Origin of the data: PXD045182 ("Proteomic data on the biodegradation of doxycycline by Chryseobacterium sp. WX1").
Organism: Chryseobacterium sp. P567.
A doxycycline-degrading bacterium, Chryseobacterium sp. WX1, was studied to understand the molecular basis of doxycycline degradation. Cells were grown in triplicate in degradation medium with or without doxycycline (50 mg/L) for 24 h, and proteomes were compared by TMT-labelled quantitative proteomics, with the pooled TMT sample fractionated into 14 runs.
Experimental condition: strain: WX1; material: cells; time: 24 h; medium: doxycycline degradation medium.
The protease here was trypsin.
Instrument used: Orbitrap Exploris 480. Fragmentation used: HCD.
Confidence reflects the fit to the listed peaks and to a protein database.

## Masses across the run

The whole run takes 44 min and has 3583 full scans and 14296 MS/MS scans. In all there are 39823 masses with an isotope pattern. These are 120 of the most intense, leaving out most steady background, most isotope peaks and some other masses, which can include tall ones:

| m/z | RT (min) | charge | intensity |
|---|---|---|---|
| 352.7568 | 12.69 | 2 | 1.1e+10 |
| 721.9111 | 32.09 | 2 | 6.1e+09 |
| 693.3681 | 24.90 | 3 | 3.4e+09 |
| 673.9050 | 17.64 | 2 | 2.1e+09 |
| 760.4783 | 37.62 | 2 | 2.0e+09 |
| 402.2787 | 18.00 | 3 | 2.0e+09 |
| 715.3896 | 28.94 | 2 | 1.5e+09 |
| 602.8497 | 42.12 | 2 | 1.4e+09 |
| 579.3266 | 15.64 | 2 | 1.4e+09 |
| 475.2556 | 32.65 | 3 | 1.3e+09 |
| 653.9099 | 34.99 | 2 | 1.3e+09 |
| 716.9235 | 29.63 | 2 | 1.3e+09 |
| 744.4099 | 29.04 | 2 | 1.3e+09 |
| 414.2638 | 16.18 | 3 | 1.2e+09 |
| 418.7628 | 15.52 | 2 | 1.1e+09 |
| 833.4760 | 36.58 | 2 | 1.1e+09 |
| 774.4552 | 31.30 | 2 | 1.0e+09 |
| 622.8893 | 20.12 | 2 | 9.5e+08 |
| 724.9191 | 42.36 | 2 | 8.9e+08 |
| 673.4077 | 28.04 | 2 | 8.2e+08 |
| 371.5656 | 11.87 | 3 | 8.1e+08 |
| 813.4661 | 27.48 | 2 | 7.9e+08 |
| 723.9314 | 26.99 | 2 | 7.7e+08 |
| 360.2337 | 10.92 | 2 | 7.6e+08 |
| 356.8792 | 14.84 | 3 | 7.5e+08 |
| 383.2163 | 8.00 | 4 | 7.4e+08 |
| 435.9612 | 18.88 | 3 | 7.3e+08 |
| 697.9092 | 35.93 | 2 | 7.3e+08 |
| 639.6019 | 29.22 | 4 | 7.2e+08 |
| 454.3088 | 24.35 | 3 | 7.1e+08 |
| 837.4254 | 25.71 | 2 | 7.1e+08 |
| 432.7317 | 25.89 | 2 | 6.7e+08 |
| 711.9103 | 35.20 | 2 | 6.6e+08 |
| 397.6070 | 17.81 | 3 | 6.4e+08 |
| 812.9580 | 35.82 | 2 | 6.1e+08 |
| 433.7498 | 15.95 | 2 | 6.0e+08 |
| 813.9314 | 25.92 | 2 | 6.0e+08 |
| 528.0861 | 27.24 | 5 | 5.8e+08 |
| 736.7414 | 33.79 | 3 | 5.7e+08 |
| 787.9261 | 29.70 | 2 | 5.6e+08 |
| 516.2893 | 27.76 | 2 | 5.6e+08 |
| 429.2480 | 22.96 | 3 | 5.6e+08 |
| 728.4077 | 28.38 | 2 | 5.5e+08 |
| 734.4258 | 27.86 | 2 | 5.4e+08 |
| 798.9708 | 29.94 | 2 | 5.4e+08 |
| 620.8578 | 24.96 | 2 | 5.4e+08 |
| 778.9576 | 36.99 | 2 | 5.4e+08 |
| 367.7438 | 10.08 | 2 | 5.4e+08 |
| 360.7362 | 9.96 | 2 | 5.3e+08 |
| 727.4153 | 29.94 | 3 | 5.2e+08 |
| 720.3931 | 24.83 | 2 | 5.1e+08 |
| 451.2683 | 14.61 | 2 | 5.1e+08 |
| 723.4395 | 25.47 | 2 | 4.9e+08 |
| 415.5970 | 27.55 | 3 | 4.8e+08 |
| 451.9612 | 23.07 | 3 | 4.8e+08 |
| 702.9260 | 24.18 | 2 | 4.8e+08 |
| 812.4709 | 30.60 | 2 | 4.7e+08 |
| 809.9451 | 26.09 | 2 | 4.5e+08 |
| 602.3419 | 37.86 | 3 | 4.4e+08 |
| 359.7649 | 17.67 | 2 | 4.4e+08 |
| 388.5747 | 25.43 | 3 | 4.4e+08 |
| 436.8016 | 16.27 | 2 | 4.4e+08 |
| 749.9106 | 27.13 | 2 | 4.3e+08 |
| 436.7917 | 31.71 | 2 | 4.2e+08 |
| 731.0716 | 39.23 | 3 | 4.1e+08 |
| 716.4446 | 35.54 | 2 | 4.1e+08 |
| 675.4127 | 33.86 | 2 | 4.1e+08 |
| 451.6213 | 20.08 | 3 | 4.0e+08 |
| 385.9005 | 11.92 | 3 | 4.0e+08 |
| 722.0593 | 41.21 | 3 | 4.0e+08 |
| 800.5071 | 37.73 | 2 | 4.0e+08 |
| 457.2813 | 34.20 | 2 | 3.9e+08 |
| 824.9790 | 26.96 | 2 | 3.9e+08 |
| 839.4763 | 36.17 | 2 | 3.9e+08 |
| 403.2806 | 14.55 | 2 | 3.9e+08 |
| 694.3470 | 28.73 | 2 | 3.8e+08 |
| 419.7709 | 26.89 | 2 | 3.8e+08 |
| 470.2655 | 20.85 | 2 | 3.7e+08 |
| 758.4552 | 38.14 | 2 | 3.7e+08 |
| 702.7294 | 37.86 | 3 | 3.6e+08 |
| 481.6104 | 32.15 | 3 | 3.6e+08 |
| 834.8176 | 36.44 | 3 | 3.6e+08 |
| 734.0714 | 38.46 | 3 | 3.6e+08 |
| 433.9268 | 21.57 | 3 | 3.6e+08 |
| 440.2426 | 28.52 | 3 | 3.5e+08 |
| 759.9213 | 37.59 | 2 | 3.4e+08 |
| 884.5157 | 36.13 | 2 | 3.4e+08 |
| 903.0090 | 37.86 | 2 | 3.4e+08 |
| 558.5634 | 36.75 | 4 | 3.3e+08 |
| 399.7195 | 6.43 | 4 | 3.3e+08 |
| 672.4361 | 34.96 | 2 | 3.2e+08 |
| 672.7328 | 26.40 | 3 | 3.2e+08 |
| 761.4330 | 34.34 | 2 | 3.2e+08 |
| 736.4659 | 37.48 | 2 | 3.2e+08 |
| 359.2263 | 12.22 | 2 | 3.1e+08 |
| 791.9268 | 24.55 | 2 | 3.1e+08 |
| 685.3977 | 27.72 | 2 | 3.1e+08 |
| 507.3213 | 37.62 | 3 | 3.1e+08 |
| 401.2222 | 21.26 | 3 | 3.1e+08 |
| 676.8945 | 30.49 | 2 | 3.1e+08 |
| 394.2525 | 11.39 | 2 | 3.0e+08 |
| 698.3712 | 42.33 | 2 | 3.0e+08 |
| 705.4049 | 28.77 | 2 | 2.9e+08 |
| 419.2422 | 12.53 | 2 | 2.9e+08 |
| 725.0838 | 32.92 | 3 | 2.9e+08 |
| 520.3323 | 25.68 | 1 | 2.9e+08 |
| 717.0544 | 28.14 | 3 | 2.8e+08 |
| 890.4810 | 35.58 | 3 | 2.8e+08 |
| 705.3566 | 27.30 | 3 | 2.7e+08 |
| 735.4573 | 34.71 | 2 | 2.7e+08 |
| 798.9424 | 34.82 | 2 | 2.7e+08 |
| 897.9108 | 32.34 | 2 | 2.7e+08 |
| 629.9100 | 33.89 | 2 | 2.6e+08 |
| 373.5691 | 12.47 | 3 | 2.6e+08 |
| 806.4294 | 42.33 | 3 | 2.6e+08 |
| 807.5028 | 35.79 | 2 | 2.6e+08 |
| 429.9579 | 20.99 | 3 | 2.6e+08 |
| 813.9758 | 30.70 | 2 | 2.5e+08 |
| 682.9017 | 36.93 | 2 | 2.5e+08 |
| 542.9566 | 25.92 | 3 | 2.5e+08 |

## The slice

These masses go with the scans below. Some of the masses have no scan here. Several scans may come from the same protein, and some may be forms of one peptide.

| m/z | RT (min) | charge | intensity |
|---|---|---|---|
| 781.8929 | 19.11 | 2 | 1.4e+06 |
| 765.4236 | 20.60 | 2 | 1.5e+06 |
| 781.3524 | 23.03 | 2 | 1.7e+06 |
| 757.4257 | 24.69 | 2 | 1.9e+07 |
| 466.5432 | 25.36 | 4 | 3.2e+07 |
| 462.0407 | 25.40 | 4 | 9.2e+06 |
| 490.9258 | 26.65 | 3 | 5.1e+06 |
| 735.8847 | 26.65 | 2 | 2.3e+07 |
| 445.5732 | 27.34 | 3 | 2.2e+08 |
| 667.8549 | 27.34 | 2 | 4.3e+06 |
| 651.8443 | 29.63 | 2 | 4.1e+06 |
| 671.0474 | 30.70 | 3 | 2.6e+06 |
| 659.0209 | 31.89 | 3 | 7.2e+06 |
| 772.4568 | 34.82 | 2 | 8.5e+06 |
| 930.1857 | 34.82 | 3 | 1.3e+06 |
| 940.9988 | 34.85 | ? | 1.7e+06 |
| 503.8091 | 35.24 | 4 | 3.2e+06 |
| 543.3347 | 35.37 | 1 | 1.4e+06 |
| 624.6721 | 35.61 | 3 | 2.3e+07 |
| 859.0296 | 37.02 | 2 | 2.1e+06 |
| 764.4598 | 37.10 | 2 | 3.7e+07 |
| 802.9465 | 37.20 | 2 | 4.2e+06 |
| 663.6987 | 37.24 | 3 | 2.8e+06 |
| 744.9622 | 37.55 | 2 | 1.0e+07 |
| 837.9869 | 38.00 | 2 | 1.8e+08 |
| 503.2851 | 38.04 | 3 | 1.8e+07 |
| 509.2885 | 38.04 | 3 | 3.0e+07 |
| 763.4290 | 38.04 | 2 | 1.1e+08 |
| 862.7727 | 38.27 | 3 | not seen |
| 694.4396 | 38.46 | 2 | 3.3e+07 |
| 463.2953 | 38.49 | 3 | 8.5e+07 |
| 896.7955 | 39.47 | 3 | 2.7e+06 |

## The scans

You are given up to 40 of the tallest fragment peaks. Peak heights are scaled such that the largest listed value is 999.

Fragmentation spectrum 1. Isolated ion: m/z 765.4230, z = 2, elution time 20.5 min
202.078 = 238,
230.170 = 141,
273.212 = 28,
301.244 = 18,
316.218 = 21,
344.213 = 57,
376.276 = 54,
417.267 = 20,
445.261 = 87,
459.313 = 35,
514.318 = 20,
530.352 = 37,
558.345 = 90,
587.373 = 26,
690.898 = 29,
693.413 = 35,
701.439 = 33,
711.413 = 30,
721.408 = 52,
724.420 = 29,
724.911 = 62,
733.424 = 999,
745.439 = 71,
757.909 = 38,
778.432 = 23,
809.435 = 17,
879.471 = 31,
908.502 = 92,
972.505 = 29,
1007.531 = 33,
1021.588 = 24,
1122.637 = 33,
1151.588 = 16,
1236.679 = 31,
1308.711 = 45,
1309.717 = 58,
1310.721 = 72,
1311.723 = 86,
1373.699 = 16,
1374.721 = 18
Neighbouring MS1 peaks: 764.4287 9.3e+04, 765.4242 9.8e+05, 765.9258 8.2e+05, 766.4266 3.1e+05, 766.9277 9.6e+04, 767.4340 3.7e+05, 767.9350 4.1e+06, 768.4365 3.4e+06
Fragment ions: 230.170 [cleaved tag]; 316.218 [a1]; 344.213 [b1]; 376.276 [y1]; 417.267 [a2]; 445.261 [b2]; 459.313 [y2-CH4SO]; 530.352 [a3]; 558.345 [b3]; 587.373 [y3-CH4SO]; 693.413 [a4]; 721.408 [b4]; 733.424 [precursor-CH4SO^2]; 745.439 [y5-CH4SO]; 778.432 [b5]; 809.435 [y5]; 879.471 [b6]; 908.502 [y6-CH4SO]; 972.505 [y6]; 1007.531 [b7]; 1021.588 [y7-CH4SO]; 1122.637 [y8-CH4SO]
Possible sequences:
1) [+229.1629]-NTIYGTQM[+15.9949]K[+229.1629]	firm
From: Phosphoserine aminotransferase (serC, A0AAJ1R0B5, Chryseobacterium gambrini)

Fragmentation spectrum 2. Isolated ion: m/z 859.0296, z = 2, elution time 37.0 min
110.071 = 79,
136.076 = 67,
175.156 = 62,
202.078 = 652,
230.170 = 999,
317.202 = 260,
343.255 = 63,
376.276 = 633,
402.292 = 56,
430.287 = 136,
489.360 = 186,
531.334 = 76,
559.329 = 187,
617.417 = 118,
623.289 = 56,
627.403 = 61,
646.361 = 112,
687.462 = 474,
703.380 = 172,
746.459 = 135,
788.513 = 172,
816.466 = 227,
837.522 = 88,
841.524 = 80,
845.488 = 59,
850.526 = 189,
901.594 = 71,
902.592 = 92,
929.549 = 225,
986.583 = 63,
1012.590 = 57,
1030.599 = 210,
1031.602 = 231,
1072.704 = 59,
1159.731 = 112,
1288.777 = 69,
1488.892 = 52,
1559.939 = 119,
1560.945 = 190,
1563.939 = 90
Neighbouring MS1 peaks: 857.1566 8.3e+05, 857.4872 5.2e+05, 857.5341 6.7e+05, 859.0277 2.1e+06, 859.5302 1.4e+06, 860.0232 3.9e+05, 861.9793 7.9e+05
Fragment ions: 230.170 [cleaved tag]; 317.202 [b1]; 376.276 [y1]; 402.292 [a2]; 430.287 [b2]; 489.360 [y2]; 531.334 [a3]; 559.329 [b3]; 646.361 [b4]; 687.462 [y4]; 703.380 [b5]; 788.513 [y5]; 816.466 [b6]; 901.594 [y6]; 929.549 [b7]; 1012.590 [b8-H2O]; 1030.599 [b8]; 1031.602 [b8 iso1]
Possible sequences:
1) [+229.1629]-SIESGLLTPTLK[+229.1629]	firm
From: Long-chain fatty acid--CoA ligase (EU348_08450, A0A411DLF2, Chryseobacterium indologenes)

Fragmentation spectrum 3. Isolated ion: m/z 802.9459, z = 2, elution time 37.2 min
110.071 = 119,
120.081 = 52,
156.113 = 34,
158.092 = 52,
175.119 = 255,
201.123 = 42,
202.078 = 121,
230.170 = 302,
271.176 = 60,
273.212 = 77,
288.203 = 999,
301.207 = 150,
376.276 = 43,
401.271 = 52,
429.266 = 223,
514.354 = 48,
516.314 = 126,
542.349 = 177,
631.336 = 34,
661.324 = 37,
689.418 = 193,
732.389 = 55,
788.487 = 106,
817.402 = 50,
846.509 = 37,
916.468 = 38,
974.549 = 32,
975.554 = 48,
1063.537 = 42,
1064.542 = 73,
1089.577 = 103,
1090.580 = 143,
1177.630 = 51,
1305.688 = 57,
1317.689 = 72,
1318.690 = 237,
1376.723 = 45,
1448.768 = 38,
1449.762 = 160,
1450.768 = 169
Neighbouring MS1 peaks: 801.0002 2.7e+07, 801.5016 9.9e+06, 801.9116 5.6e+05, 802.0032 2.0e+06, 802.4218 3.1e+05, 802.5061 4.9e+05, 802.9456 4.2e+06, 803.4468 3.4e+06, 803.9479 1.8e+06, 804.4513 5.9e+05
Fragment ions: 120.081 [immonium F]; 158.092 [y1-NH3]; 175.119 [y1]; 230.170 [cleaved tag]; 271.176 [y2-NH3]; 273.212 [a1]; 288.203 [y2]; 301.207 [b1]; 401.271 [a2]; 429.266 [b2]; 514.354 [a3]; 516.314 [y4]; 542.349 [b3]; 631.336 [y5]; 689.418 [b4]; 788.487 [b5]; 817.402 [y7]; 916.468 [y8]; 974.549 [b7]; 1063.537 [y9]; 1089.577 [b8]; 1317.689 [b10]
Possible sequences:
1) [+229.1629]-AQLFVGEDIDLR	firm
From: Hemin-degrading factor (EU348_08910, A0A411DLP5, Chryseobacterium indologenes)

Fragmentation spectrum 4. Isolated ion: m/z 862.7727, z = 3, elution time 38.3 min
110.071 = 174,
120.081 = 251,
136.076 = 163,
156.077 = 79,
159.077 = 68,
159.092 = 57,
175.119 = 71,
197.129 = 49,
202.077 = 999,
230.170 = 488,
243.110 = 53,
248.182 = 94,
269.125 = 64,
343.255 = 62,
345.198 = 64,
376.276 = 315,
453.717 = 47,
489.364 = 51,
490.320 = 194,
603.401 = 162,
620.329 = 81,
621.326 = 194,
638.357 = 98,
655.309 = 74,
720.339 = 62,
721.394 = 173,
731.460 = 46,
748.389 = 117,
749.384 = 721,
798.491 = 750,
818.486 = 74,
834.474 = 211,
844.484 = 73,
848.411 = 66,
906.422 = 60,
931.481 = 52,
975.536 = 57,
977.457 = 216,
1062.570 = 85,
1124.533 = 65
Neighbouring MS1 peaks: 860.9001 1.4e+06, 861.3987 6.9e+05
Fragment ions: 120.081 [immonium F]; 159.092 [immonium W]; 230.170 [cleaved tag]; 376.276 [y1]; 490.320 [y2]; 603.401 [y3]; 720.339 [b4]; 731.460 [y4]; 906.422 [b5]; 975.536 [y6]; 977.457 [b6]; 1062.570 [y7]; 1124.533 [b7]
Possible sequences:
1) [+229.1629]-VM[+15.9949]EDWAFNATLSDEQINK[+229.1629] at M+1	firm
From: Insulinase family protein (EG352_10860, A0AAD0YVX6, Chryseobacterium indologenes)

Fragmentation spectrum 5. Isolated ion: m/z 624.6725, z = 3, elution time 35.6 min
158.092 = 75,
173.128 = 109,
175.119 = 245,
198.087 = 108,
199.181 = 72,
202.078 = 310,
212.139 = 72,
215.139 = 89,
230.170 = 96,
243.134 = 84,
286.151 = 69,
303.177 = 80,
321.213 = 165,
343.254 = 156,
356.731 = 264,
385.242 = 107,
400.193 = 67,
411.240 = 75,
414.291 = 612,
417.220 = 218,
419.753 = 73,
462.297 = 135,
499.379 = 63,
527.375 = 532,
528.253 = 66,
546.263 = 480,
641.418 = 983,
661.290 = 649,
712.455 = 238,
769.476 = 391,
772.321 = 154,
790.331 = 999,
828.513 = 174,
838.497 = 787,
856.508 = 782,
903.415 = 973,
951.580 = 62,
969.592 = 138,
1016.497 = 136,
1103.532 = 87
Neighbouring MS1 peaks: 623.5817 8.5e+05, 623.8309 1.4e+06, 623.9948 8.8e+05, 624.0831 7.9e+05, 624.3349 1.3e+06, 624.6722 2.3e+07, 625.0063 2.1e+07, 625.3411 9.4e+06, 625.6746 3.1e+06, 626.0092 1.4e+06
Fragment ions: 158.092 [y1-NH3]; 175.119 [y1]; 215.139 [int(LE-CO)]; 230.170 [cleaved tag]; 243.134 [int(LE)]; 286.151 [y2-NH3]; 303.177 [y2]; 343.254 [b1]; 400.193 [y3-NH3]; 414.291 [b2]; 417.220 [y3]; 499.379 [a3]; 527.375 [b3]; 528.253 [y4-H2O]; 546.263 [y4]; 641.418 [b4]; 661.290 [y5]; 712.455 [b5]; 769.476 [b6]; 772.321 [y6-H2O]; 790.331 [y6]; 828.513 [a7]; 838.497 [b7-H2O]; 856.508 [b7]; 903.415 [y7]; 951.580 [b8-H2O]; 969.592 [b8]; 1016.497 [y8]; 1103.532 [y9]
Possible sequences:
1) [+229.1629]-LAINAGSILEDENQR	firm
From: Insulinase family protein (EG352_10860, A0AAD0YVX6, Chryseobacterium indologenes)

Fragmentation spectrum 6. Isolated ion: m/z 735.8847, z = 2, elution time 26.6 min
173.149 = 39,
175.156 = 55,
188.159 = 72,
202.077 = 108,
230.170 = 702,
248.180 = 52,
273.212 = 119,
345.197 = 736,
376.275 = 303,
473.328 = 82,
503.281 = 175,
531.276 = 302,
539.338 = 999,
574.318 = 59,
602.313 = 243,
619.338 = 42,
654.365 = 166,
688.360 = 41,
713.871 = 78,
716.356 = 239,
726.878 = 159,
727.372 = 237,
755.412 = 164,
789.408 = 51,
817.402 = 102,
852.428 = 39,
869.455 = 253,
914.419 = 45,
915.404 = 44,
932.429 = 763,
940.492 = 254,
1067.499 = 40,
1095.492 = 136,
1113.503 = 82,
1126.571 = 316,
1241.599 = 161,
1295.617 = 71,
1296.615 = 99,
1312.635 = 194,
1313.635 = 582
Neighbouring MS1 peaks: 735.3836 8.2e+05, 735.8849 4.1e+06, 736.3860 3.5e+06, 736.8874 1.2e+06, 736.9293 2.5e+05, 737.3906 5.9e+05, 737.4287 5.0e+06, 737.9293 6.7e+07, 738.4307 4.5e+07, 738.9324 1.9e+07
Fragment ions: 230.170 [cleaved tag]; 345.197 [b1]; 376.275 [y1]; 503.281 [a2]; 531.276 [b2]; 539.338 [y2]; 574.318 [a3]; 602.313 [b3]; 654.365 [y3]; 688.360 [a4]; 716.356 [b4]; 726.878 [precursor-H2O^2]; 727.372 [precursor-NH3^2]; 755.412 [y4]; 789.408 [a5]; 817.402 [b5]; 852.428 [y5-NH3]; 869.455 [y5]; 914.419 [b6-H2O]; 915.404 [b6-NH3]; 932.429 [b6]; 940.492 [y6]; 1067.499 [a7]; 1095.492 [b7]; 1126.571 [y7]
Possible sequences:
1) [+229.1629]-DWANTDYK[+229.1629]	firm
From: a variant or close relative of Insulinase family protein (EG352_10860, A0AAD0YVX6, Chryseobacterium indologenes)

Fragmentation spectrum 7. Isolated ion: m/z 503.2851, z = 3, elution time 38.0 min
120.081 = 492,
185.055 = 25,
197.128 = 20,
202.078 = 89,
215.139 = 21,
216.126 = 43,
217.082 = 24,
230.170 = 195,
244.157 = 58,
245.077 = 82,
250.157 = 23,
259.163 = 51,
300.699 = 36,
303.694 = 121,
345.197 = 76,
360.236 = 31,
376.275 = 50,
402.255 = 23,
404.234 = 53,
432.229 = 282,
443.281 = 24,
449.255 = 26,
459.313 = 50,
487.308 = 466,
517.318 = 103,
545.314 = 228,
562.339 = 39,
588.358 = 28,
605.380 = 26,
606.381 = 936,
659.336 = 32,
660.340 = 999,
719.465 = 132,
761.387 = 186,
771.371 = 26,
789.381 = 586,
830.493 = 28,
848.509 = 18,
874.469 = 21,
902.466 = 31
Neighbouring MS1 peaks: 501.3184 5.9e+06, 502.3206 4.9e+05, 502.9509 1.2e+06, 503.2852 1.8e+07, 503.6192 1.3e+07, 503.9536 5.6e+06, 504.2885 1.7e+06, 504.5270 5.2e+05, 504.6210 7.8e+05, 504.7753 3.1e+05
Fragment ions: 120.081 [immonium F]; 217.082 [int(DE-CO)]; 230.170 [cleaved tag]; 245.077 [int(DE)]; 303.694 [y3^2]; 345.197 [b1]; 360.236 [y4^2]; 376.275 [y1]; 404.234 [a2]; 432.229 [b2]; 459.313 [y2]; 517.318 [a3]; 545.314 [b3]; 606.381 [y3]; 660.340 [b4]; 719.465 [y4]; 761.387 [a5]; 771.371 [b5-H2O]; 789.381 [b5]; 830.493 [y5-H2O]; 848.509 [y5]; 874.469 [a6]; 902.466 [b6]
Possible sequences:
1) [+229.1629]-DSIDELFT[-18.0106]K[+229.1629]	good
From: ATP-dependent 6-phosphofructokinase (pfkA, A0A411DKE8, Chryseobacterium indologenes)

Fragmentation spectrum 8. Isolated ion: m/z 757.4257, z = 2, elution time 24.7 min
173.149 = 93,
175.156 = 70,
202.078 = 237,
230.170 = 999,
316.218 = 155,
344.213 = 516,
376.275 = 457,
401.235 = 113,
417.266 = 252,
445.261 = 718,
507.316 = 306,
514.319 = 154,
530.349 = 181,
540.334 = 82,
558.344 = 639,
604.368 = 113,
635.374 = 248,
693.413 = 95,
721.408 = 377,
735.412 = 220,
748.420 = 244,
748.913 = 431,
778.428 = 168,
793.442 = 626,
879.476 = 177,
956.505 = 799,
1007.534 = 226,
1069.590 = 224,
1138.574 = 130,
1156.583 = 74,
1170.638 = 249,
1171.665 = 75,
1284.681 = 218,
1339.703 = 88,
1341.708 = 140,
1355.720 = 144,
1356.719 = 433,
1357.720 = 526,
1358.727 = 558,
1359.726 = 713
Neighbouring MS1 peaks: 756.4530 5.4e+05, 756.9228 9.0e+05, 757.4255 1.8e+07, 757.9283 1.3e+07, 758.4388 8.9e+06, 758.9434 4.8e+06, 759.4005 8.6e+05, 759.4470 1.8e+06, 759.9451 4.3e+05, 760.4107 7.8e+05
Compared with scan 1, this peptide measures about 15.99 Da lighter. The peaks in common include that scan's b1, b2, b3, b4, b5, b6, b7 and y1. Shifted by that mass: scan 1's y5 to 793.442, y6 to 956.505.
Fragment ions: 230.170 [cleaved tag]; 316.218 [a1]; 344.213 [b1]; 376.275 [y1]; 417.266 [a2]; 445.261 [b2]; 507.316 [y2]; 530.349 [a3]; 540.334 [b3-H2O]; 558.344 [b3]; 635.374 [y3]; 693.413 [a4]; 721.408 [b4]; 748.420 [precursor-H2O^2]; 748.913 [precursor-NH3^2]; 778.428 [b5]; 793.442 [y5]; 879.476 [b6]; 956.505 [y6]; 1007.534 [b7]; 1069.590 [y7]; 1138.574 [b8]; 1170.638 [y8]
Possible sequences:
1) [+229.1629]-NTIYGTQMK[+229.1629]	firm
From: Phosphoserine aminotransferase (serC, A0AAJ1R0B5, Chryseobacterium gambrini)

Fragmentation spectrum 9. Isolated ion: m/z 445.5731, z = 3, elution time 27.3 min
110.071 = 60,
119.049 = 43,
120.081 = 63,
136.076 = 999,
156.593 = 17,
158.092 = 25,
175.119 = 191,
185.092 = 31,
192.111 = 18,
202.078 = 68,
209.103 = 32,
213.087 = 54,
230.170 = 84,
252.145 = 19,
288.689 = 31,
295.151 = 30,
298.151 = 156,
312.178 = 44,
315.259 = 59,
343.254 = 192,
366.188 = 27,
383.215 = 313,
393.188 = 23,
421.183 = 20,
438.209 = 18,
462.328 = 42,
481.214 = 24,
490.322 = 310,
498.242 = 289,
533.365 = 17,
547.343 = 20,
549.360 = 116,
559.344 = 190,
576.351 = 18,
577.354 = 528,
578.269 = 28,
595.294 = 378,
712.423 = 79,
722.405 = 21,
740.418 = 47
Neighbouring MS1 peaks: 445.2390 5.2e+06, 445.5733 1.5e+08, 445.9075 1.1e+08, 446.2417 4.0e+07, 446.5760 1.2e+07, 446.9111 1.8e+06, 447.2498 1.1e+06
Fragment ions: 110.071 [immonium H]; 120.081 [immonium F]; 136.076 [immonium Y]; 156.593 [y2^2]; 158.092 [y1-NH3]; 175.119 [y1]; 185.092 [int(PD-CO)]; 192.111 [y3^2]; 209.103 [int(AH)]; 213.087 [int(PD)]; 230.170 [cleaved tag]; 295.151 [y2-NH3]; 298.151 [y5^2]; 312.178 [y2]; 315.259 [a1]; 343.254 [b1]; 366.188 [y3-NH3]; 383.215 [y3]; 421.183 [int(PDAH)]; 462.328 [a2]; 481.214 [y4-NH3]; 490.322 [b2]; 498.242 [y4]; 549.360 [a3]; 559.344 [b3-H2O]; 577.354 [b3]; 578.269 [y5-NH3]; 595.294 [y5]; 712.423 [a4]; 722.405 [b4-H2O]; 740.418 [b4]
Possible sequences:
1) [+229.1629]-LFSYPDAHR	firm
From: Catalase (EU348_13065, A0A411DP06, Chryseobacterium indologenes)

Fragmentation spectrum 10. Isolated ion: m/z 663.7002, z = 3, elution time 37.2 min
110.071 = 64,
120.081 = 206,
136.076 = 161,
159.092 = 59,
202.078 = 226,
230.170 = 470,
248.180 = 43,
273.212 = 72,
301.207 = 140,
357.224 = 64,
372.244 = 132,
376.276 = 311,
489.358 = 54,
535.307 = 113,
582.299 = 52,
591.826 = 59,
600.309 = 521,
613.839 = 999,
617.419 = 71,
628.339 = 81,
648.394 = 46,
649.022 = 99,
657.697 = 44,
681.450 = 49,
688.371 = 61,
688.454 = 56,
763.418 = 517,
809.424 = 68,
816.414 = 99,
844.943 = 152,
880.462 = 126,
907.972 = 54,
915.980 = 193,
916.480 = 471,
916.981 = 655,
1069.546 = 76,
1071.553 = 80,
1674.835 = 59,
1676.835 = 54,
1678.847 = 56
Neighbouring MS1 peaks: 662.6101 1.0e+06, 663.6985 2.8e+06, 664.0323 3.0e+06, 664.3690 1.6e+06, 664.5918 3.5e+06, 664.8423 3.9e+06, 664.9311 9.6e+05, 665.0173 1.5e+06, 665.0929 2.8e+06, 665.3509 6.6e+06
Fragment ions: -
Possible sequences: no confident match

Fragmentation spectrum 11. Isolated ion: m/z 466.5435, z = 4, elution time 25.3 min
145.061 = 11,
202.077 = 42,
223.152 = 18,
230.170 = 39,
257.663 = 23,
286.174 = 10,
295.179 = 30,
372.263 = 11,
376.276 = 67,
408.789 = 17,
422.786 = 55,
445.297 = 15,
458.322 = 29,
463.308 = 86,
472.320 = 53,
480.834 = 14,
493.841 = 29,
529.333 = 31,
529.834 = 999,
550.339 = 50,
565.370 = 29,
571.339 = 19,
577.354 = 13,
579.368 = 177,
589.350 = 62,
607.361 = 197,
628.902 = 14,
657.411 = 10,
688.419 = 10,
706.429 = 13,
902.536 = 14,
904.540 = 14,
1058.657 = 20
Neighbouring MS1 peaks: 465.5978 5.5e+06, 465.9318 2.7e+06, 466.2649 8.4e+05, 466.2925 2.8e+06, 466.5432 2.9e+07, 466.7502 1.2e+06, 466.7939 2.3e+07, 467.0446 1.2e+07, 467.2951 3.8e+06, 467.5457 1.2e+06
Fragment ions: 145.061 [int(GS)]; 223.152 [y2-H2O^2]; 230.170 [cleaved tag]; 295.179 [y4-H2O^2]; 372.263 [b3^2]; 376.276 [y1]; 422.786 [b4^2]; 445.297 [y2-H2O]; 463.308 [y2]; 472.320 [b5^2]; 529.834 [b6^2]; 550.339 [y3]; 579.368 [b7^2]; 589.350 [y4-H2O]; 607.361 [y4]; 628.902 [b8^2]; 657.411 [b9^2]; 688.419 [y5-H2O]; 706.429 [y5]; 1058.657 [b6]
Possible sequences:
1) [+229.1629]-K[+229.1629]VGTVDVVGSSK[+229.1629]	good
2) [+229.1629]-K[+229.1629]LGSVDVVGSSK[+229.1629]	speculative
Different peptides fit this precursor.
From: Phosphoserine aminotransferase (serC, A0AAJ1R0B5, Chryseobacterium gambrini)

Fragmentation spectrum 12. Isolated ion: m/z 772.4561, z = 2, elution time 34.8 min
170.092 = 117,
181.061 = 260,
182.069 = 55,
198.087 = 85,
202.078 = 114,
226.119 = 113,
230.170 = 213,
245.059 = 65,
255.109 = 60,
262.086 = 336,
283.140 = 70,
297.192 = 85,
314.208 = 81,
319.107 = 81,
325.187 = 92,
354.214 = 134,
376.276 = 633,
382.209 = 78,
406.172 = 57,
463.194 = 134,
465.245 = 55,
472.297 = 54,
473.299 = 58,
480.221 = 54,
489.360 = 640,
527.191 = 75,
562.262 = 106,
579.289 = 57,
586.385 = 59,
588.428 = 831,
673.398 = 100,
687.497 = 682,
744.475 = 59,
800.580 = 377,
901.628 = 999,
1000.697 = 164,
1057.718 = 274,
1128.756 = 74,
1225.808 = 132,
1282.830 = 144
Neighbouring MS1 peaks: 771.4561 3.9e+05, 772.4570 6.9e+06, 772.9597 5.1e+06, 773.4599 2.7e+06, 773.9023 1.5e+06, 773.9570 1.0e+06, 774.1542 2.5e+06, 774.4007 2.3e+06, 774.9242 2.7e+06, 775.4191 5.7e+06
Fragment ions: 198.087 [b2-CH4SO]; 226.119 [int(GPA)]; 230.170 [cleaved tag]; 245.059 [b2-NH3]; 255.109 [b3-CH4SO]; 262.086 [b2]; 283.140 [int(GPAG)]; 314.208 [int(VTL)]; 319.107 [b3]; 325.187 [int(PAGV)]; 376.276 [y1]; 480.221 [b6-CH4SO]; 489.360 [y2]; 527.191 [b6-NH3]; 579.289 [b7-CH4SO]; 588.428 [y3]; 687.497 [y4]; 800.580 [y5]; 901.628 [y6]; 1000.697 [y7]; 1057.718 [y8]; 1128.756 [y9]; 1225.808 [y10]; 1282.830 [y11]
Possible sequences:
1) NM[+15.9949]GPAGVTLVVIK[+229.1629]	firm
From: Phosphoserine aminotransferase (serC, A0AAJ1R0B5, Chryseobacterium gambrini)

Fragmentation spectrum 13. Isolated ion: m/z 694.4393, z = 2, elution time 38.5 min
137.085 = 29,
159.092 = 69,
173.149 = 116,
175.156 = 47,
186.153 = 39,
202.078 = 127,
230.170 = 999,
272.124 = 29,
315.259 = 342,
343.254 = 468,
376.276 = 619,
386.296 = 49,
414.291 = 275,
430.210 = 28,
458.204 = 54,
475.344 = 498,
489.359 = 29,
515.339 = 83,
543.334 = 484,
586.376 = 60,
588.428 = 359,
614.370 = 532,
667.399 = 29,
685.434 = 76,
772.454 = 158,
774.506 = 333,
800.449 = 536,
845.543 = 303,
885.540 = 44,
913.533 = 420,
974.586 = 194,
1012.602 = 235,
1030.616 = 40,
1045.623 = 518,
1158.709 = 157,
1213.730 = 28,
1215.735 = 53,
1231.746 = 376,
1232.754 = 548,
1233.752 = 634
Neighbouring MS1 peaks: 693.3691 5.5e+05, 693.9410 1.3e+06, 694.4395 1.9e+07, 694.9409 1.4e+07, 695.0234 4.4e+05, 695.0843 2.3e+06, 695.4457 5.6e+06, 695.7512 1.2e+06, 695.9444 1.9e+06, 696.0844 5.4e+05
Fragment ions: 159.092 [immonium W]; 230.170 [cleaved tag]; 272.124 [int(AEA)]; 315.259 [a1]; 343.254 [b1]; 376.276 [y1]; 386.296 [a2]; 414.291 [b2]; 458.204 [int(AEAW)]; 475.344 [y2]; 515.339 [a3]; 543.334 [b3]; 586.376 [a4]; 588.428 [y3]; 614.370 [b4]; 685.434 [precursor-H2O^2]; 772.454 [a5]; 774.506 [y4]; 800.449 [b5]; 845.543 [y5]; 885.540 [a6]; 913.533 [b6]; 974.586 [y6]; 1012.602 [b7]; 1045.623 [y7]
Possible sequences:
1) [+229.1629]-IAEAWIVK[+229.1629]	firm
From: Hemin-degrading factor (EU348_08910, A0A411DLP5, Chryseobacterium indologenes)

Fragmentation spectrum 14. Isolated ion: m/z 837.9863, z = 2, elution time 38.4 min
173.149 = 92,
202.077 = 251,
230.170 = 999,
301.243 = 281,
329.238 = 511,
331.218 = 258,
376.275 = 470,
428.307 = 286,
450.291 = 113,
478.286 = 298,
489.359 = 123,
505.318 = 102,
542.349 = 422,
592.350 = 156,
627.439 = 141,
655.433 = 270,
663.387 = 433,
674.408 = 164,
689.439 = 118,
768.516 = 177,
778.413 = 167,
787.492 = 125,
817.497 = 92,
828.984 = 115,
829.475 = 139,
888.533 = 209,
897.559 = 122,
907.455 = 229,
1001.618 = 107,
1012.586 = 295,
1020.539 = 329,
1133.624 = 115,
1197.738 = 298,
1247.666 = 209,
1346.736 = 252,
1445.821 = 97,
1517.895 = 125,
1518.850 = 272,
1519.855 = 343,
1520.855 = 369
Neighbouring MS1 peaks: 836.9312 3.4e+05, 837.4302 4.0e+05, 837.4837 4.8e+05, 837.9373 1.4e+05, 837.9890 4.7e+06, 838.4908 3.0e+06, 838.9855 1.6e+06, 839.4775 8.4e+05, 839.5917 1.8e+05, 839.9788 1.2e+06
Fragment ions: 230.170 [cleaved tag]; 301.243 [a1]; 329.238 [b1]; 376.275 [y1]; 428.307 [b2]; 505.318 [y2]; 542.349 [b3]; 592.350 [y3]; 627.439 [a4]; 655.433 [b4]; 663.387 [y4]; 768.516 [b5]; 778.413 [y5]; 828.984 [precursor-H2O^2]; 829.475 [precursor-NH3^2]; 897.559 [b6]; 907.455 [y6]; 1012.586 [b7]; 1020.539 [y7]; 1133.624 [y8]; 1247.666 [y9]; 1346.736 [y10]
Possible sequences:
1) [+229.1629]-VVNILEDASEK[+229.1629]	firm
From: Hemin-degrading factor (EU348_08910, A0A411DLP5, Chryseobacterium indologenes)

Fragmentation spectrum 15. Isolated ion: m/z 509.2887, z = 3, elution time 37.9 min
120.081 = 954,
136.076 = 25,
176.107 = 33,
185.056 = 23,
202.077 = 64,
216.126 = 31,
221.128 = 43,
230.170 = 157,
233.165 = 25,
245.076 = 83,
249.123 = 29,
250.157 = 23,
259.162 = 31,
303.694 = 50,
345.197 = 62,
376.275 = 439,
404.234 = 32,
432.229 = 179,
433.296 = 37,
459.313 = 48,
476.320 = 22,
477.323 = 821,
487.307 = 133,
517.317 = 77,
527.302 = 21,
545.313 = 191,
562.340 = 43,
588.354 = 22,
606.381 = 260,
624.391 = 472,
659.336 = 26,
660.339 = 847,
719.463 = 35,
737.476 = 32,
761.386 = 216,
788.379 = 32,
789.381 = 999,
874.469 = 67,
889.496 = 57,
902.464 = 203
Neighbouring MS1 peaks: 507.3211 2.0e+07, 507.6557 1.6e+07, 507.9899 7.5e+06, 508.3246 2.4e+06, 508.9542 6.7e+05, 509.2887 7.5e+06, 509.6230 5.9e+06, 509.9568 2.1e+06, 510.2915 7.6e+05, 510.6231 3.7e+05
Against scan 7, the neutral mass is about 18.01 Da heavier. Recurring here: scan 7's b1, b2, b3, b4, b5, b6 and y1. Shifted by that mass: that scan's y2 to 477.323, y3 to 624.391, y4 to 737.476.
Fragment ions: 120.081 [immonium F]; 221.128 [int(FT-CO)]; 230.170 [cleaved tag]; 245.076 [int(DE)]; 249.123 [int(FT)]; 303.694 [y3-H2O^2]; 345.197 [b1]; 376.275 [y1]; 404.234 [a2]; 432.229 [b2]; 459.313 [y2-H2O]; 477.323 [y2]; 517.317 [a3]; 527.302 [b3-H2O]; 545.313 [b3]; 606.381 [y3-H2O]; 624.391 [y3]; 660.339 [b4]; 719.463 [y4-H2O]; 737.476 [y4]; 761.386 [a5]; 789.381 [b5]; 874.469 [a6]; 902.464 [b6]
Possible sequences:
1) [+229.1629]-DSIDELFTK[+229.1629]	firm
From: ATP-dependent 6-phosphofructokinase (pfkA, A0A411DKE8, Chryseobacterium indologenes)

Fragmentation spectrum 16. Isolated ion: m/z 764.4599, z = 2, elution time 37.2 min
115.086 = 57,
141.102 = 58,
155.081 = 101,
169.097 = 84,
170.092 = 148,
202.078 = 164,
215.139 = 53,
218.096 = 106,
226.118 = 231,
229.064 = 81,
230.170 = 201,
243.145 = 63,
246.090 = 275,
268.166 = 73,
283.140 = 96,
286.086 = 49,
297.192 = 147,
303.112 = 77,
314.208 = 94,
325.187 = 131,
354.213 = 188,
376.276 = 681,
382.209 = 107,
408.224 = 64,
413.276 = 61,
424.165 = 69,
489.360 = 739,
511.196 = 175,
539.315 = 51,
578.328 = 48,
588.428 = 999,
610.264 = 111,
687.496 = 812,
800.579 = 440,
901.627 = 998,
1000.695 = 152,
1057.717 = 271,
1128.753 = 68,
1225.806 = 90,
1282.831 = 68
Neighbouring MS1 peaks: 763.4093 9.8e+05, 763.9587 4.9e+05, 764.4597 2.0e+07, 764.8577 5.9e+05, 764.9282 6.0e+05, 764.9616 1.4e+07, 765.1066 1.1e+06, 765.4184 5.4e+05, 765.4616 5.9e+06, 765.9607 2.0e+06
Relative to scan 12, the neutral mass is about 15.99 Da lighter. The peaks in common include scan 12's y4, y5, y6, y7, y8, y9, y10 and y11. Moved by the same mass: that scan's b2 to 246.090, b3 to 303.112.
Fragment ions: 141.102 [int(PA-CO)]; 155.081 [int(GP)]; 169.097 [int(PA)]; 215.139 [int(TL)]; 218.096 [a2]; 226.118 [int(GPA)]; 229.064 [b2-NH3]; 230.170 [cleaved tag]; 246.090 [b2]; 283.140 [int(GPAG)]; 286.086 [b3-NH3]; 303.112 [b3]; 314.208 [int(VTL)]; 325.187 [int(PAGV)]; 376.276 [y1]; 413.276 [int(VTLV)]; 489.360 [y2]; 511.196 [b6-NH3]; 539.315 [int(PAGVTL)]; 588.428 [y3]; 610.264 [b7-NH3]; 687.496 [y4]; 800.579 [y5]; 901.627 [y6]; 1000.695 [y7]; 1057.717 [y8]; 1128.753 [y9]; 1225.806 [y10]; 1282.831 [y11]
Possible sequences:
1) NMGPAGVTLVVIK[+229.1629]	firm
From: Phosphoserine aminotransferase (serC, A0AAJ1R0B5, Chryseobacterium gambrini)

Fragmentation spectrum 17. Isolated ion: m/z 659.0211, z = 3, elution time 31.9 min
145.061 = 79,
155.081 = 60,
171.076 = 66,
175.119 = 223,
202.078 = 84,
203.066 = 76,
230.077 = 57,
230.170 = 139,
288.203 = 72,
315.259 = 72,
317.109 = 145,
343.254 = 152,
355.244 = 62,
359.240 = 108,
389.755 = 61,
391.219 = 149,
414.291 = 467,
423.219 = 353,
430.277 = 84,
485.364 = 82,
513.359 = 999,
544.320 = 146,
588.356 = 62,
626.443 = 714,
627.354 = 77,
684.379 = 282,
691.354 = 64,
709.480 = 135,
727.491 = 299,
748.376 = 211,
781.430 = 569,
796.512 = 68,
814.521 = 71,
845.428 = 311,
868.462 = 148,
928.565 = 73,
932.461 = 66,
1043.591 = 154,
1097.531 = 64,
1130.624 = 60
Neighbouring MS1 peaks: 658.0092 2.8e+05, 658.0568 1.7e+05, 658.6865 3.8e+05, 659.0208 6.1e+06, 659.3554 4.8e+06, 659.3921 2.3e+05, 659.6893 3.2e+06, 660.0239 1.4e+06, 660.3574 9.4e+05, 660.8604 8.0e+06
Fragment ions: 145.061 [int(SG)]; 155.081 [int(PG)]; 175.119 [y1]; 203.066 [int(DS)]; 230.077 [int(GGD)]; 230.170 [cleaved tag]; 288.203 [y2]; 315.259 [a1]; 317.109 [int(SGGD)]; 343.254 [b1]; 359.240 [y3]; 391.219 [y8-CH4SO^2]; 414.291 [b2]; 423.219 [y8^2]; 430.277 [y4]; 485.364 [a3]; 513.359 [b3]; 544.320 [y5]; 626.443 [b4]; 627.354 [y6-CH4SO]; 684.379 [y7-CH4SO]; 691.354 [y6]; 709.480 [b5-H2O]; 727.491 [b5]; 748.376 [y7]; 781.430 [y8-CH4SO]; 796.512 [b6-H2O]; 814.521 [b6]; 845.428 [y8]; 868.462 [y9-CH4SO]; 928.565 [b8]; 932.461 [y9]; 1043.591 [b9]; 1097.531 [y12-CH4SO]; 1130.624 [b10]
Possible sequences:
1) [+229.1629]-IAVLTSGGDSPGM[+15.9949]NAALR	firm
From: ATP-dependent 6-phosphofructokinase (pfkA, A0A411DKE8, Chryseobacterium indologenes)

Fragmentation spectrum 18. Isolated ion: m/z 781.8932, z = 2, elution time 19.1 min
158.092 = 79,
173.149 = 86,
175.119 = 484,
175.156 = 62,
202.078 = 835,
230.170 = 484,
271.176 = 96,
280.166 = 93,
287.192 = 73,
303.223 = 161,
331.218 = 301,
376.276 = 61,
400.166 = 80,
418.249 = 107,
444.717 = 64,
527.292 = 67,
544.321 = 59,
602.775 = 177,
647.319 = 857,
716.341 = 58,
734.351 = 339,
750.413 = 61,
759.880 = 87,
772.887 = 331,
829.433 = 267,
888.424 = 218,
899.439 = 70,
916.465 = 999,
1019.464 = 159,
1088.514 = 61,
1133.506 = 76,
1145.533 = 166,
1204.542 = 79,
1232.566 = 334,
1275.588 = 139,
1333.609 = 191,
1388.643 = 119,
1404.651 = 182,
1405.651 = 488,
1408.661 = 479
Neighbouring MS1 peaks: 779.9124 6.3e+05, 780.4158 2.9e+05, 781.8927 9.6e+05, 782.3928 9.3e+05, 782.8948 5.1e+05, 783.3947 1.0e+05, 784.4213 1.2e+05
Fragment ions: 158.092 [y1-NH3]; 175.119 [y1]; 230.170 [cleaved tag]; 271.176 [y2-NH3]; 303.223 [a1]; 331.218 [b1]; 400.166 [int(PGMN)]; 418.249 [b2]; 527.292 [y5-NH3]; 544.321 [y5]; 647.319 [b5]; 716.341 [b6-H2O]; 734.351 [b6]; 772.887 [precursor-H2O^2]; 829.433 [y8]; 888.424 [b8]; 899.439 [y9-NH3]; 916.465 [y9]; 1019.464 [b9]; 1088.514 [y11]; 1133.506 [b10]; 1145.533 [y12]; 1204.542 [b11]; 1232.566 [y13]; 1275.588 [b12]
Possible sequences:
1) [+229.1629]-TSGGDSPGMNAALR	firm
From: ATP-dependent 6-phosphofructokinase (pfkA, A0A411DKE8, Chryseobacterium indologenes)

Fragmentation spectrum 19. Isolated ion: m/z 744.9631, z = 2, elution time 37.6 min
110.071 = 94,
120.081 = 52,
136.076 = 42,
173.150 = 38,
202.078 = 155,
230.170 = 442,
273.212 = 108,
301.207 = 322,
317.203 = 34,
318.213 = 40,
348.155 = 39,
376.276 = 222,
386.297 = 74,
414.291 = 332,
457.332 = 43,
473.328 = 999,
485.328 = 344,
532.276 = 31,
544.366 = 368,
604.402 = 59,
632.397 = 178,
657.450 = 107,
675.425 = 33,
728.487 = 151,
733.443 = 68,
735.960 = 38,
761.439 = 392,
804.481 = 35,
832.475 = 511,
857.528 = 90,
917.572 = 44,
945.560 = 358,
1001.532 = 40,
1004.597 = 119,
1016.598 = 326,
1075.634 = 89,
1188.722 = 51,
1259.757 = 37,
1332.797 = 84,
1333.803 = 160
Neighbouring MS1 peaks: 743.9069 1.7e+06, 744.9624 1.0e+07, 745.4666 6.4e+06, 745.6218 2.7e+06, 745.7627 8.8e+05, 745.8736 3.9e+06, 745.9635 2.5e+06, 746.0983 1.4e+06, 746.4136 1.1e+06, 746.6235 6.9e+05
Fragment ions: 120.081 [immonium F]; 230.170 [cleaved tag]; 273.212 [a1]; 301.207 [b1]; 348.155 [int(AFE)]; 376.276 [y1]; 386.297 [a2]; 414.291 [b2]; 457.332 [a3]; 473.328 [y2]; 485.328 [b3]; 544.366 [y3]; 604.402 [a4]; 632.397 [b4]; 657.450 [y4]; 728.487 [y5]; 733.443 [a5]; 735.960 [precursor-H2O^2]; 761.439 [b5]; 804.481 [a6]; 832.475 [b6]; 857.528 [y6]; 917.572 [a7]; 945.560 [b7]; 1004.597 [y7]; 1016.598 [b8]; 1075.634 [y8]; 1188.722 [y9]
Possible sequences:
1) [+229.1629]-ALAFEAIAPK[+229.1629]	firm
From: Hemin-degrading factor (EU348_08910, A0A411DLP5, Chryseobacterium indologenes)

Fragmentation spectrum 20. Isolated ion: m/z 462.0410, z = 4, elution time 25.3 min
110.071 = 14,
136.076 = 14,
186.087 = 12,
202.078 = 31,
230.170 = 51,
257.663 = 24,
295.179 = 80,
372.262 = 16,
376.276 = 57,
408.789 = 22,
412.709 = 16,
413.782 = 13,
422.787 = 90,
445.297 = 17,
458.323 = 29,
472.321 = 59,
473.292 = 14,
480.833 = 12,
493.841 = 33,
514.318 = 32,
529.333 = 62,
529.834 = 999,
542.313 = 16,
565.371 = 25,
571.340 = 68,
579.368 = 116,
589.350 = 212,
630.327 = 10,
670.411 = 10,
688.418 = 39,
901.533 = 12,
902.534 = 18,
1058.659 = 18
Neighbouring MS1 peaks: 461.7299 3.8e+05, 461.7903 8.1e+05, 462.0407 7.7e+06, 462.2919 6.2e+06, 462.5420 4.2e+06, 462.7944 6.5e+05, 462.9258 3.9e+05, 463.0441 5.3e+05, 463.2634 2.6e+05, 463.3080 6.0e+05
Relative to scan 11, the neutral mass is about 18.01 Da lighter. Recurring here: that scan's b3^2, b4^2, b5^2, b6, b6^2, b7^2 and y1. Shifted by that mass: that scan's y2 to 445.297, y4 to 589.350, y5 to 688.418.
Fragment ions: 230.170 [cleaved tag]; 257.663 [y3-H2O^2]; 295.179 [y4^2]; 372.262 [b3^2]; 376.276 [y1]; 413.782 [b4-H2O^2]; 422.787 [b4^2]; 445.297 [y2]; 472.321 [b5^2]; 514.318 [y3-H2O]; 529.834 [b6^2]; 571.340 [y4-H2O]; 579.368 [b7^2]; 589.350 [y4]; 670.411 [y5-H2O]; 688.418 [y5]; 1058.659 [b6]
Possible sequences:
1) [+229.1629]-K[+229.1629]VGTVDVVGSS[-18.0106]K[+229.1629]	fair
2) [+229.1629]-K[+229.1629]VGTVDVVGS[-18.0106]SK[+229.1629]	speculative
Too few site-determining ions to place the modification firmly.
From: Phosphoserine aminotransferase (serC, A0AAJ1R0B5, Chryseobacterium gambrini)

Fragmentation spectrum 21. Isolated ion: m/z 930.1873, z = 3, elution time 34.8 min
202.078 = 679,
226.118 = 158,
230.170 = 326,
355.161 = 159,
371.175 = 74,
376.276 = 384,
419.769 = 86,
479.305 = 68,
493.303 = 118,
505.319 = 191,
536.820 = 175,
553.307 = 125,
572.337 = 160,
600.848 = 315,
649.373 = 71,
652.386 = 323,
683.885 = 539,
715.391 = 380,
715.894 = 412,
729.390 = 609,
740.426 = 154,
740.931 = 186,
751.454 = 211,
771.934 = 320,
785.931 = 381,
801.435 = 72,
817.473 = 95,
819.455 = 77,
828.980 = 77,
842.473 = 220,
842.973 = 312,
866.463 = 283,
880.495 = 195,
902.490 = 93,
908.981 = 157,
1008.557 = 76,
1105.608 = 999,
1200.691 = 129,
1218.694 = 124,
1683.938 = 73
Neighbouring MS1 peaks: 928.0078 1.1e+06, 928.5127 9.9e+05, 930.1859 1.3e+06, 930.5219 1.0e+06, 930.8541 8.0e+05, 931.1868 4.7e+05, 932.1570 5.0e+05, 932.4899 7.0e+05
Fragment ions: 226.118 [int(PQ)]; 230.170 [cleaved tag]; 355.161 [int(PQE)]; 371.175 [int(PC[+57.0215]I)]; 376.276 [y1]; 419.769 [b3^2]; 493.303 [b4^2]; 505.319 [y2]; 536.820 [b5^2]; 553.307 [y7^2]; 572.337 [b6^2]; 600.848 [b7^2]; 649.373 [b8^2]; 652.386 [y3]; 729.390 [b9^2]; 751.454 [y4]; 785.931 [b10^2]; 842.473 [b11^2]; 842.973 [b11^2 iso1]; 880.495 [y5]; 1008.557 [y6]; 1105.608 [y7]; 1200.691 [b7]; 1218.694 [y8]; 1683.938 [b11]
Possible sequences:
1) [+229.1629]-K[+229.1629]HNFSAGPC[+57.0215]ILPQEVFEK[+229.1629]	firm
From: Phosphoserine aminotransferase (serC, A0AAJ1R0B5, Chryseobacterium gambrini)

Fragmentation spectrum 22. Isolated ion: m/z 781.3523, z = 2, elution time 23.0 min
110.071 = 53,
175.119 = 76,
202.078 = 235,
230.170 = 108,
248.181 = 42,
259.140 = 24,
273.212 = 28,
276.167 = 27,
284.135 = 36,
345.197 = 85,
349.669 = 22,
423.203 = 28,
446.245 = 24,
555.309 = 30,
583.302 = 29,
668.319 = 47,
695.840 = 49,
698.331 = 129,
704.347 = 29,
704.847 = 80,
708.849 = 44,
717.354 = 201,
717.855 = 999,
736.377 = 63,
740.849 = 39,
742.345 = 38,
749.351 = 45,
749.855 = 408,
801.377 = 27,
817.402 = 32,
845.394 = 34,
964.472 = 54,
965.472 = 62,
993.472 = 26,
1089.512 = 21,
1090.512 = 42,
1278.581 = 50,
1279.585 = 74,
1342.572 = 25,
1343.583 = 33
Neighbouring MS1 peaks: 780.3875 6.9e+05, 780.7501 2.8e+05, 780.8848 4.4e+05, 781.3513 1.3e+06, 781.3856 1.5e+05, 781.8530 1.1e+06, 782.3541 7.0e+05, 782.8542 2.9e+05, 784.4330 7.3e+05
Fragment ions: 110.071 [immonium H]; 175.119 [y1]; 230.170 [cleaved tag]; 259.140 [y2-NH3]; 276.167 [y2]; 345.197 [b1]; 423.203 [y3]; 446.245 [b2]; 555.309 [a3]; 583.302 [b3]; 698.331 [b4]; 749.351 [precursor-CH4SO^2]; 817.402 [a5]; 845.394 [b5]
Possible sequences:
1) [+229.1629]-DTHDFFM[+15.9949]M[+15.9949]TR	firm
From: Hemin-degrading factor (EU348_08910, A0A411DLP5, Chryseobacterium indologenes)

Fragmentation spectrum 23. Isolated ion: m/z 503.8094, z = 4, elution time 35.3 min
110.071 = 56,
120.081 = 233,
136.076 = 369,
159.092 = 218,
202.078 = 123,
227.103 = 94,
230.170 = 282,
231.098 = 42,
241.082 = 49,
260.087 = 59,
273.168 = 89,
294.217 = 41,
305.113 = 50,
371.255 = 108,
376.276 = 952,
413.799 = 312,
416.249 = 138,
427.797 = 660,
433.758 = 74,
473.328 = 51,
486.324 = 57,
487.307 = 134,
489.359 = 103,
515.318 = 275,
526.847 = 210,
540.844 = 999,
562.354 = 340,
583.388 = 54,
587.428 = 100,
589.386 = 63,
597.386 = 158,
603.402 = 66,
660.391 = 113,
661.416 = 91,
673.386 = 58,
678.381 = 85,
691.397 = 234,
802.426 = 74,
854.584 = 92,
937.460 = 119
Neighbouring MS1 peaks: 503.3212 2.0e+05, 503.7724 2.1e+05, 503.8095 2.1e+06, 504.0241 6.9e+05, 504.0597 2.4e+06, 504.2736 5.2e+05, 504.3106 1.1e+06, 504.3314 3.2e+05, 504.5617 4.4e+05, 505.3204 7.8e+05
Fragment ions: 159.092 [immonium W]; 227.103 [int(PE)]; 230.170 [cleaved tag]; 273.168 [y2-NH3^2]; 294.217 [b1^2]; 371.255 [b3^2]; 376.276 [y1]; 427.797 [b4^2]; 540.844 [b6^2]; 562.354 [y2]; 587.428 [b1]; 597.386 [b7^2]; 661.416 [b8^2]; 673.386 [y3-H2O]; 691.397 [y3]; 802.426 [y4-NH3]; 854.584 [b4]
Possible sequences:
1) [+229.1629]-K[+229.1629]PGIPELQEWK[+229.1629]	firm
From: Hemin-degrading factor (EU348_08910, A0A411DLP5, Chryseobacterium indologenes)

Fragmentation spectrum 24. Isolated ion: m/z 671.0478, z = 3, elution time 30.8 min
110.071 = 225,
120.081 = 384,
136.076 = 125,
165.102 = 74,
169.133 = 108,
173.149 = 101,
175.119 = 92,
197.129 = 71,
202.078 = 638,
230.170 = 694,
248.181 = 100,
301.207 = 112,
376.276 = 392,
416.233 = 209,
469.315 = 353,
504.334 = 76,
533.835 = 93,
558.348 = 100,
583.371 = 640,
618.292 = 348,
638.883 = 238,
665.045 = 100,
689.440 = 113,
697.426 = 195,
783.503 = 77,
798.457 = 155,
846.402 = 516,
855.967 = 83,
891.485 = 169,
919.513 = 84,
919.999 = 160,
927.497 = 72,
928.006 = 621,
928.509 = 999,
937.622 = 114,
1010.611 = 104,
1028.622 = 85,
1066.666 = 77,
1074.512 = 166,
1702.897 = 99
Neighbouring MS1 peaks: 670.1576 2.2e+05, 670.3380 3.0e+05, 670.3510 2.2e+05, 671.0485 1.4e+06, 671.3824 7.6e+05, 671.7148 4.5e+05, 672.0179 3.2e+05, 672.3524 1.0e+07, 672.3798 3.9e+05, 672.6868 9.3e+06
Fragment ions: 120.081 [immonium F]; 230.170 [cleaved tag]; 301.207 [b1]; 376.276 [y1]; 416.233 [b2]; 469.315 [y4^2]; 533.835 [y5^2]; 583.371 [y6^2]; 618.292 [b4]; 665.045 [precursor-H2O^3]; 697.426 [y8^2]; 798.457 [y10^2]; 846.402 [b6]; 855.967 [y11^2]; 937.622 [y4]; 1066.666 [y5]; 1074.512 [b8]
Possible sequences:
1) [+229.1629]-ADSDIDVEGFK[+229.1629]K[+229.1629]	firm
From: Hemin-degrading factor (EU348_08910, A0A411DLP5, Chryseobacterium indologenes)

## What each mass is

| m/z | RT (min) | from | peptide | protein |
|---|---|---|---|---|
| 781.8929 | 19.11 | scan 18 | [+229.1629]-TSGGDSPGMNAALR | pfkA |
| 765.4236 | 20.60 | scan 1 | [+229.1629]-NTIYGTQM[+15.9949]K[+229.1629] | serC |
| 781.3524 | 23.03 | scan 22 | [+229.1629]-DTHDFFM[+15.9949]M[+15.9949]TR | Hemin-degrading factor (A0A411DLP5) |
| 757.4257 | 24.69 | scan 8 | [+229.1629]-NTIYGTQMK[+229.1629] | serC |
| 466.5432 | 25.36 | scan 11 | [+229.1629]-K[+229.1629]VGTVDVVGSSK[+229.1629] | serC |
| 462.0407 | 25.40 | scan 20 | [+229.1629]-K[+229.1629]VGTVDVVGSS[-18.0106]K[+229.1629] (site uncertain) | serC |
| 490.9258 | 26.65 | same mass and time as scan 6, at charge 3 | [+229.1629]-DWANTDYK[+229.1629] | a variant or close relative of Insulinase family protein (A0AAD0YVX6) |
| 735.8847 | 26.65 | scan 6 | [+229.1629]-DWANTDYK[+229.1629] | a variant or close relative of Insulinase family protein (A0AAD0YVX6) |
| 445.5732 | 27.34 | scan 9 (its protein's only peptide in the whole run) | [+229.1629]-LFSYPDAHR | Catalase (A0A411DP06) (rests on one peptide) |
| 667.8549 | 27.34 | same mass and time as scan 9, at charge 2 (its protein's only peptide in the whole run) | [+229.1629]-LFSYPDAHR | Catalase (A0A411DP06) (rests on one peptide) |
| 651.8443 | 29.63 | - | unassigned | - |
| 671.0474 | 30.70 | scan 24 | [+229.1629]-ADSDIDVEGFK[+229.1629]K[+229.1629] | Hemin-degrading factor (A0A411DLP5) |
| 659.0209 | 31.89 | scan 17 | [+229.1629]-IAVLTSGGDSPGM[+15.9949]NAALR | pfkA |
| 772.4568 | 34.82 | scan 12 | NM[+15.9949]GPAGVTLVVIK[+229.1629] | serC |
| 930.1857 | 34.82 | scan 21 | [+229.1629]-K[+229.1629]HNFSAGPC[+57.0215]ILPQEVFEK[+229.1629] | serC |
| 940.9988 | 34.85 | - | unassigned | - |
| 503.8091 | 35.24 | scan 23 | [+229.1629]-K[+229.1629]PGIPELQEWK[+229.1629] | Hemin-degrading factor (A0A411DLP5) |
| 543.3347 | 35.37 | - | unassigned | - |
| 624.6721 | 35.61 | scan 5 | [+229.1629]-LAINAGSILEDENQR | Insulinase family protein (A0AAD0YVX6) |
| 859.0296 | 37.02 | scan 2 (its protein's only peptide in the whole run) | [+229.1629]-SIESGLLTPTLK[+229.1629] | Long-chain fatty acid--CoA ligase (A0A411DLF2) (rests on one peptide) |
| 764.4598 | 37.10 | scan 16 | NMGPAGVTLVVIK[+229.1629] | serC |
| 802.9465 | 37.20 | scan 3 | [+229.1629]-AQLFVGEDIDLR | Hemin-degrading factor (A0A411DLP5) |
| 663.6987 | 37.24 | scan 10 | unassigned | - |
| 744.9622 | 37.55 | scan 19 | [+229.1629]-ALAFEAIAPK[+229.1629] | Hemin-degrading factor (A0A411DLP5) |
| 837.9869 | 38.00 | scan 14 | [+229.1629]-VVNILEDASEK[+229.1629] | Hemin-degrading factor (A0A411DLP5) |
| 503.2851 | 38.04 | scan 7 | [+229.1629]-DSIDELFT[-18.0106]K[+229.1629] | pfkA |
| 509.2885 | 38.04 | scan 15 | [+229.1629]-DSIDELFTK[+229.1629] | pfkA |
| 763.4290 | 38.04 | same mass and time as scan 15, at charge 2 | [+229.1629]-DSIDELFTK[+229.1629] | pfkA |
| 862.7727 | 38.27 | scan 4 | [+229.1629]-VM[+15.9949]EDWAFNATLSDEQINK[+229.1629] at M+1 | Insulinase family protein (A0AAD0YVX6) |
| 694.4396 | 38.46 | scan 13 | [+229.1629]-IAEAWIVK[+229.1629] | Hemin-degrading factor (A0A411DLP5) |
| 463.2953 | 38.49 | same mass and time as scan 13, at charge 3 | [+229.1629]-IAEAWIVK[+229.1629] | Hemin-degrading factor (A0A411DLP5) |
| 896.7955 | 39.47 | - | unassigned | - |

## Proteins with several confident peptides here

- Scans 1, 8, 11, 12, 16, 20 and 21: 4 peptides of Phosphoserine aminotransferase (serC, A0AAJ1R0B5, Chryseobacterium gambrini). These scans cover residues 4-21, 112-123, 149-157 and 194-206 of its 354 residues.
- Scans 3, 13, 14, 19, 22, 23 and 24: 7 peptides of Hemin-degrading factor (EU348_08910, A0A411DLP5, Chryseobacterium indologenes). These scans cover residues 94-105, 164-173, 178-189, 196-205, 231-241, 288-295 and 324-334 of its 342 residues.
- Scans 4, 5 and 6: 3 peptides of Insulinase family protein (EG352_10860, A0AAD0YVX6, Chryseobacterium indologenes) or of its close relatives.
- Scans 7, 15, 17 and 18: 3 peptides of ATP-dependent 6-phosphofructokinase (pfkA, A0A411DKE8, Chryseobacterium indologenes). These scans cover residues 9-26 and 202-210 of its 328 residues.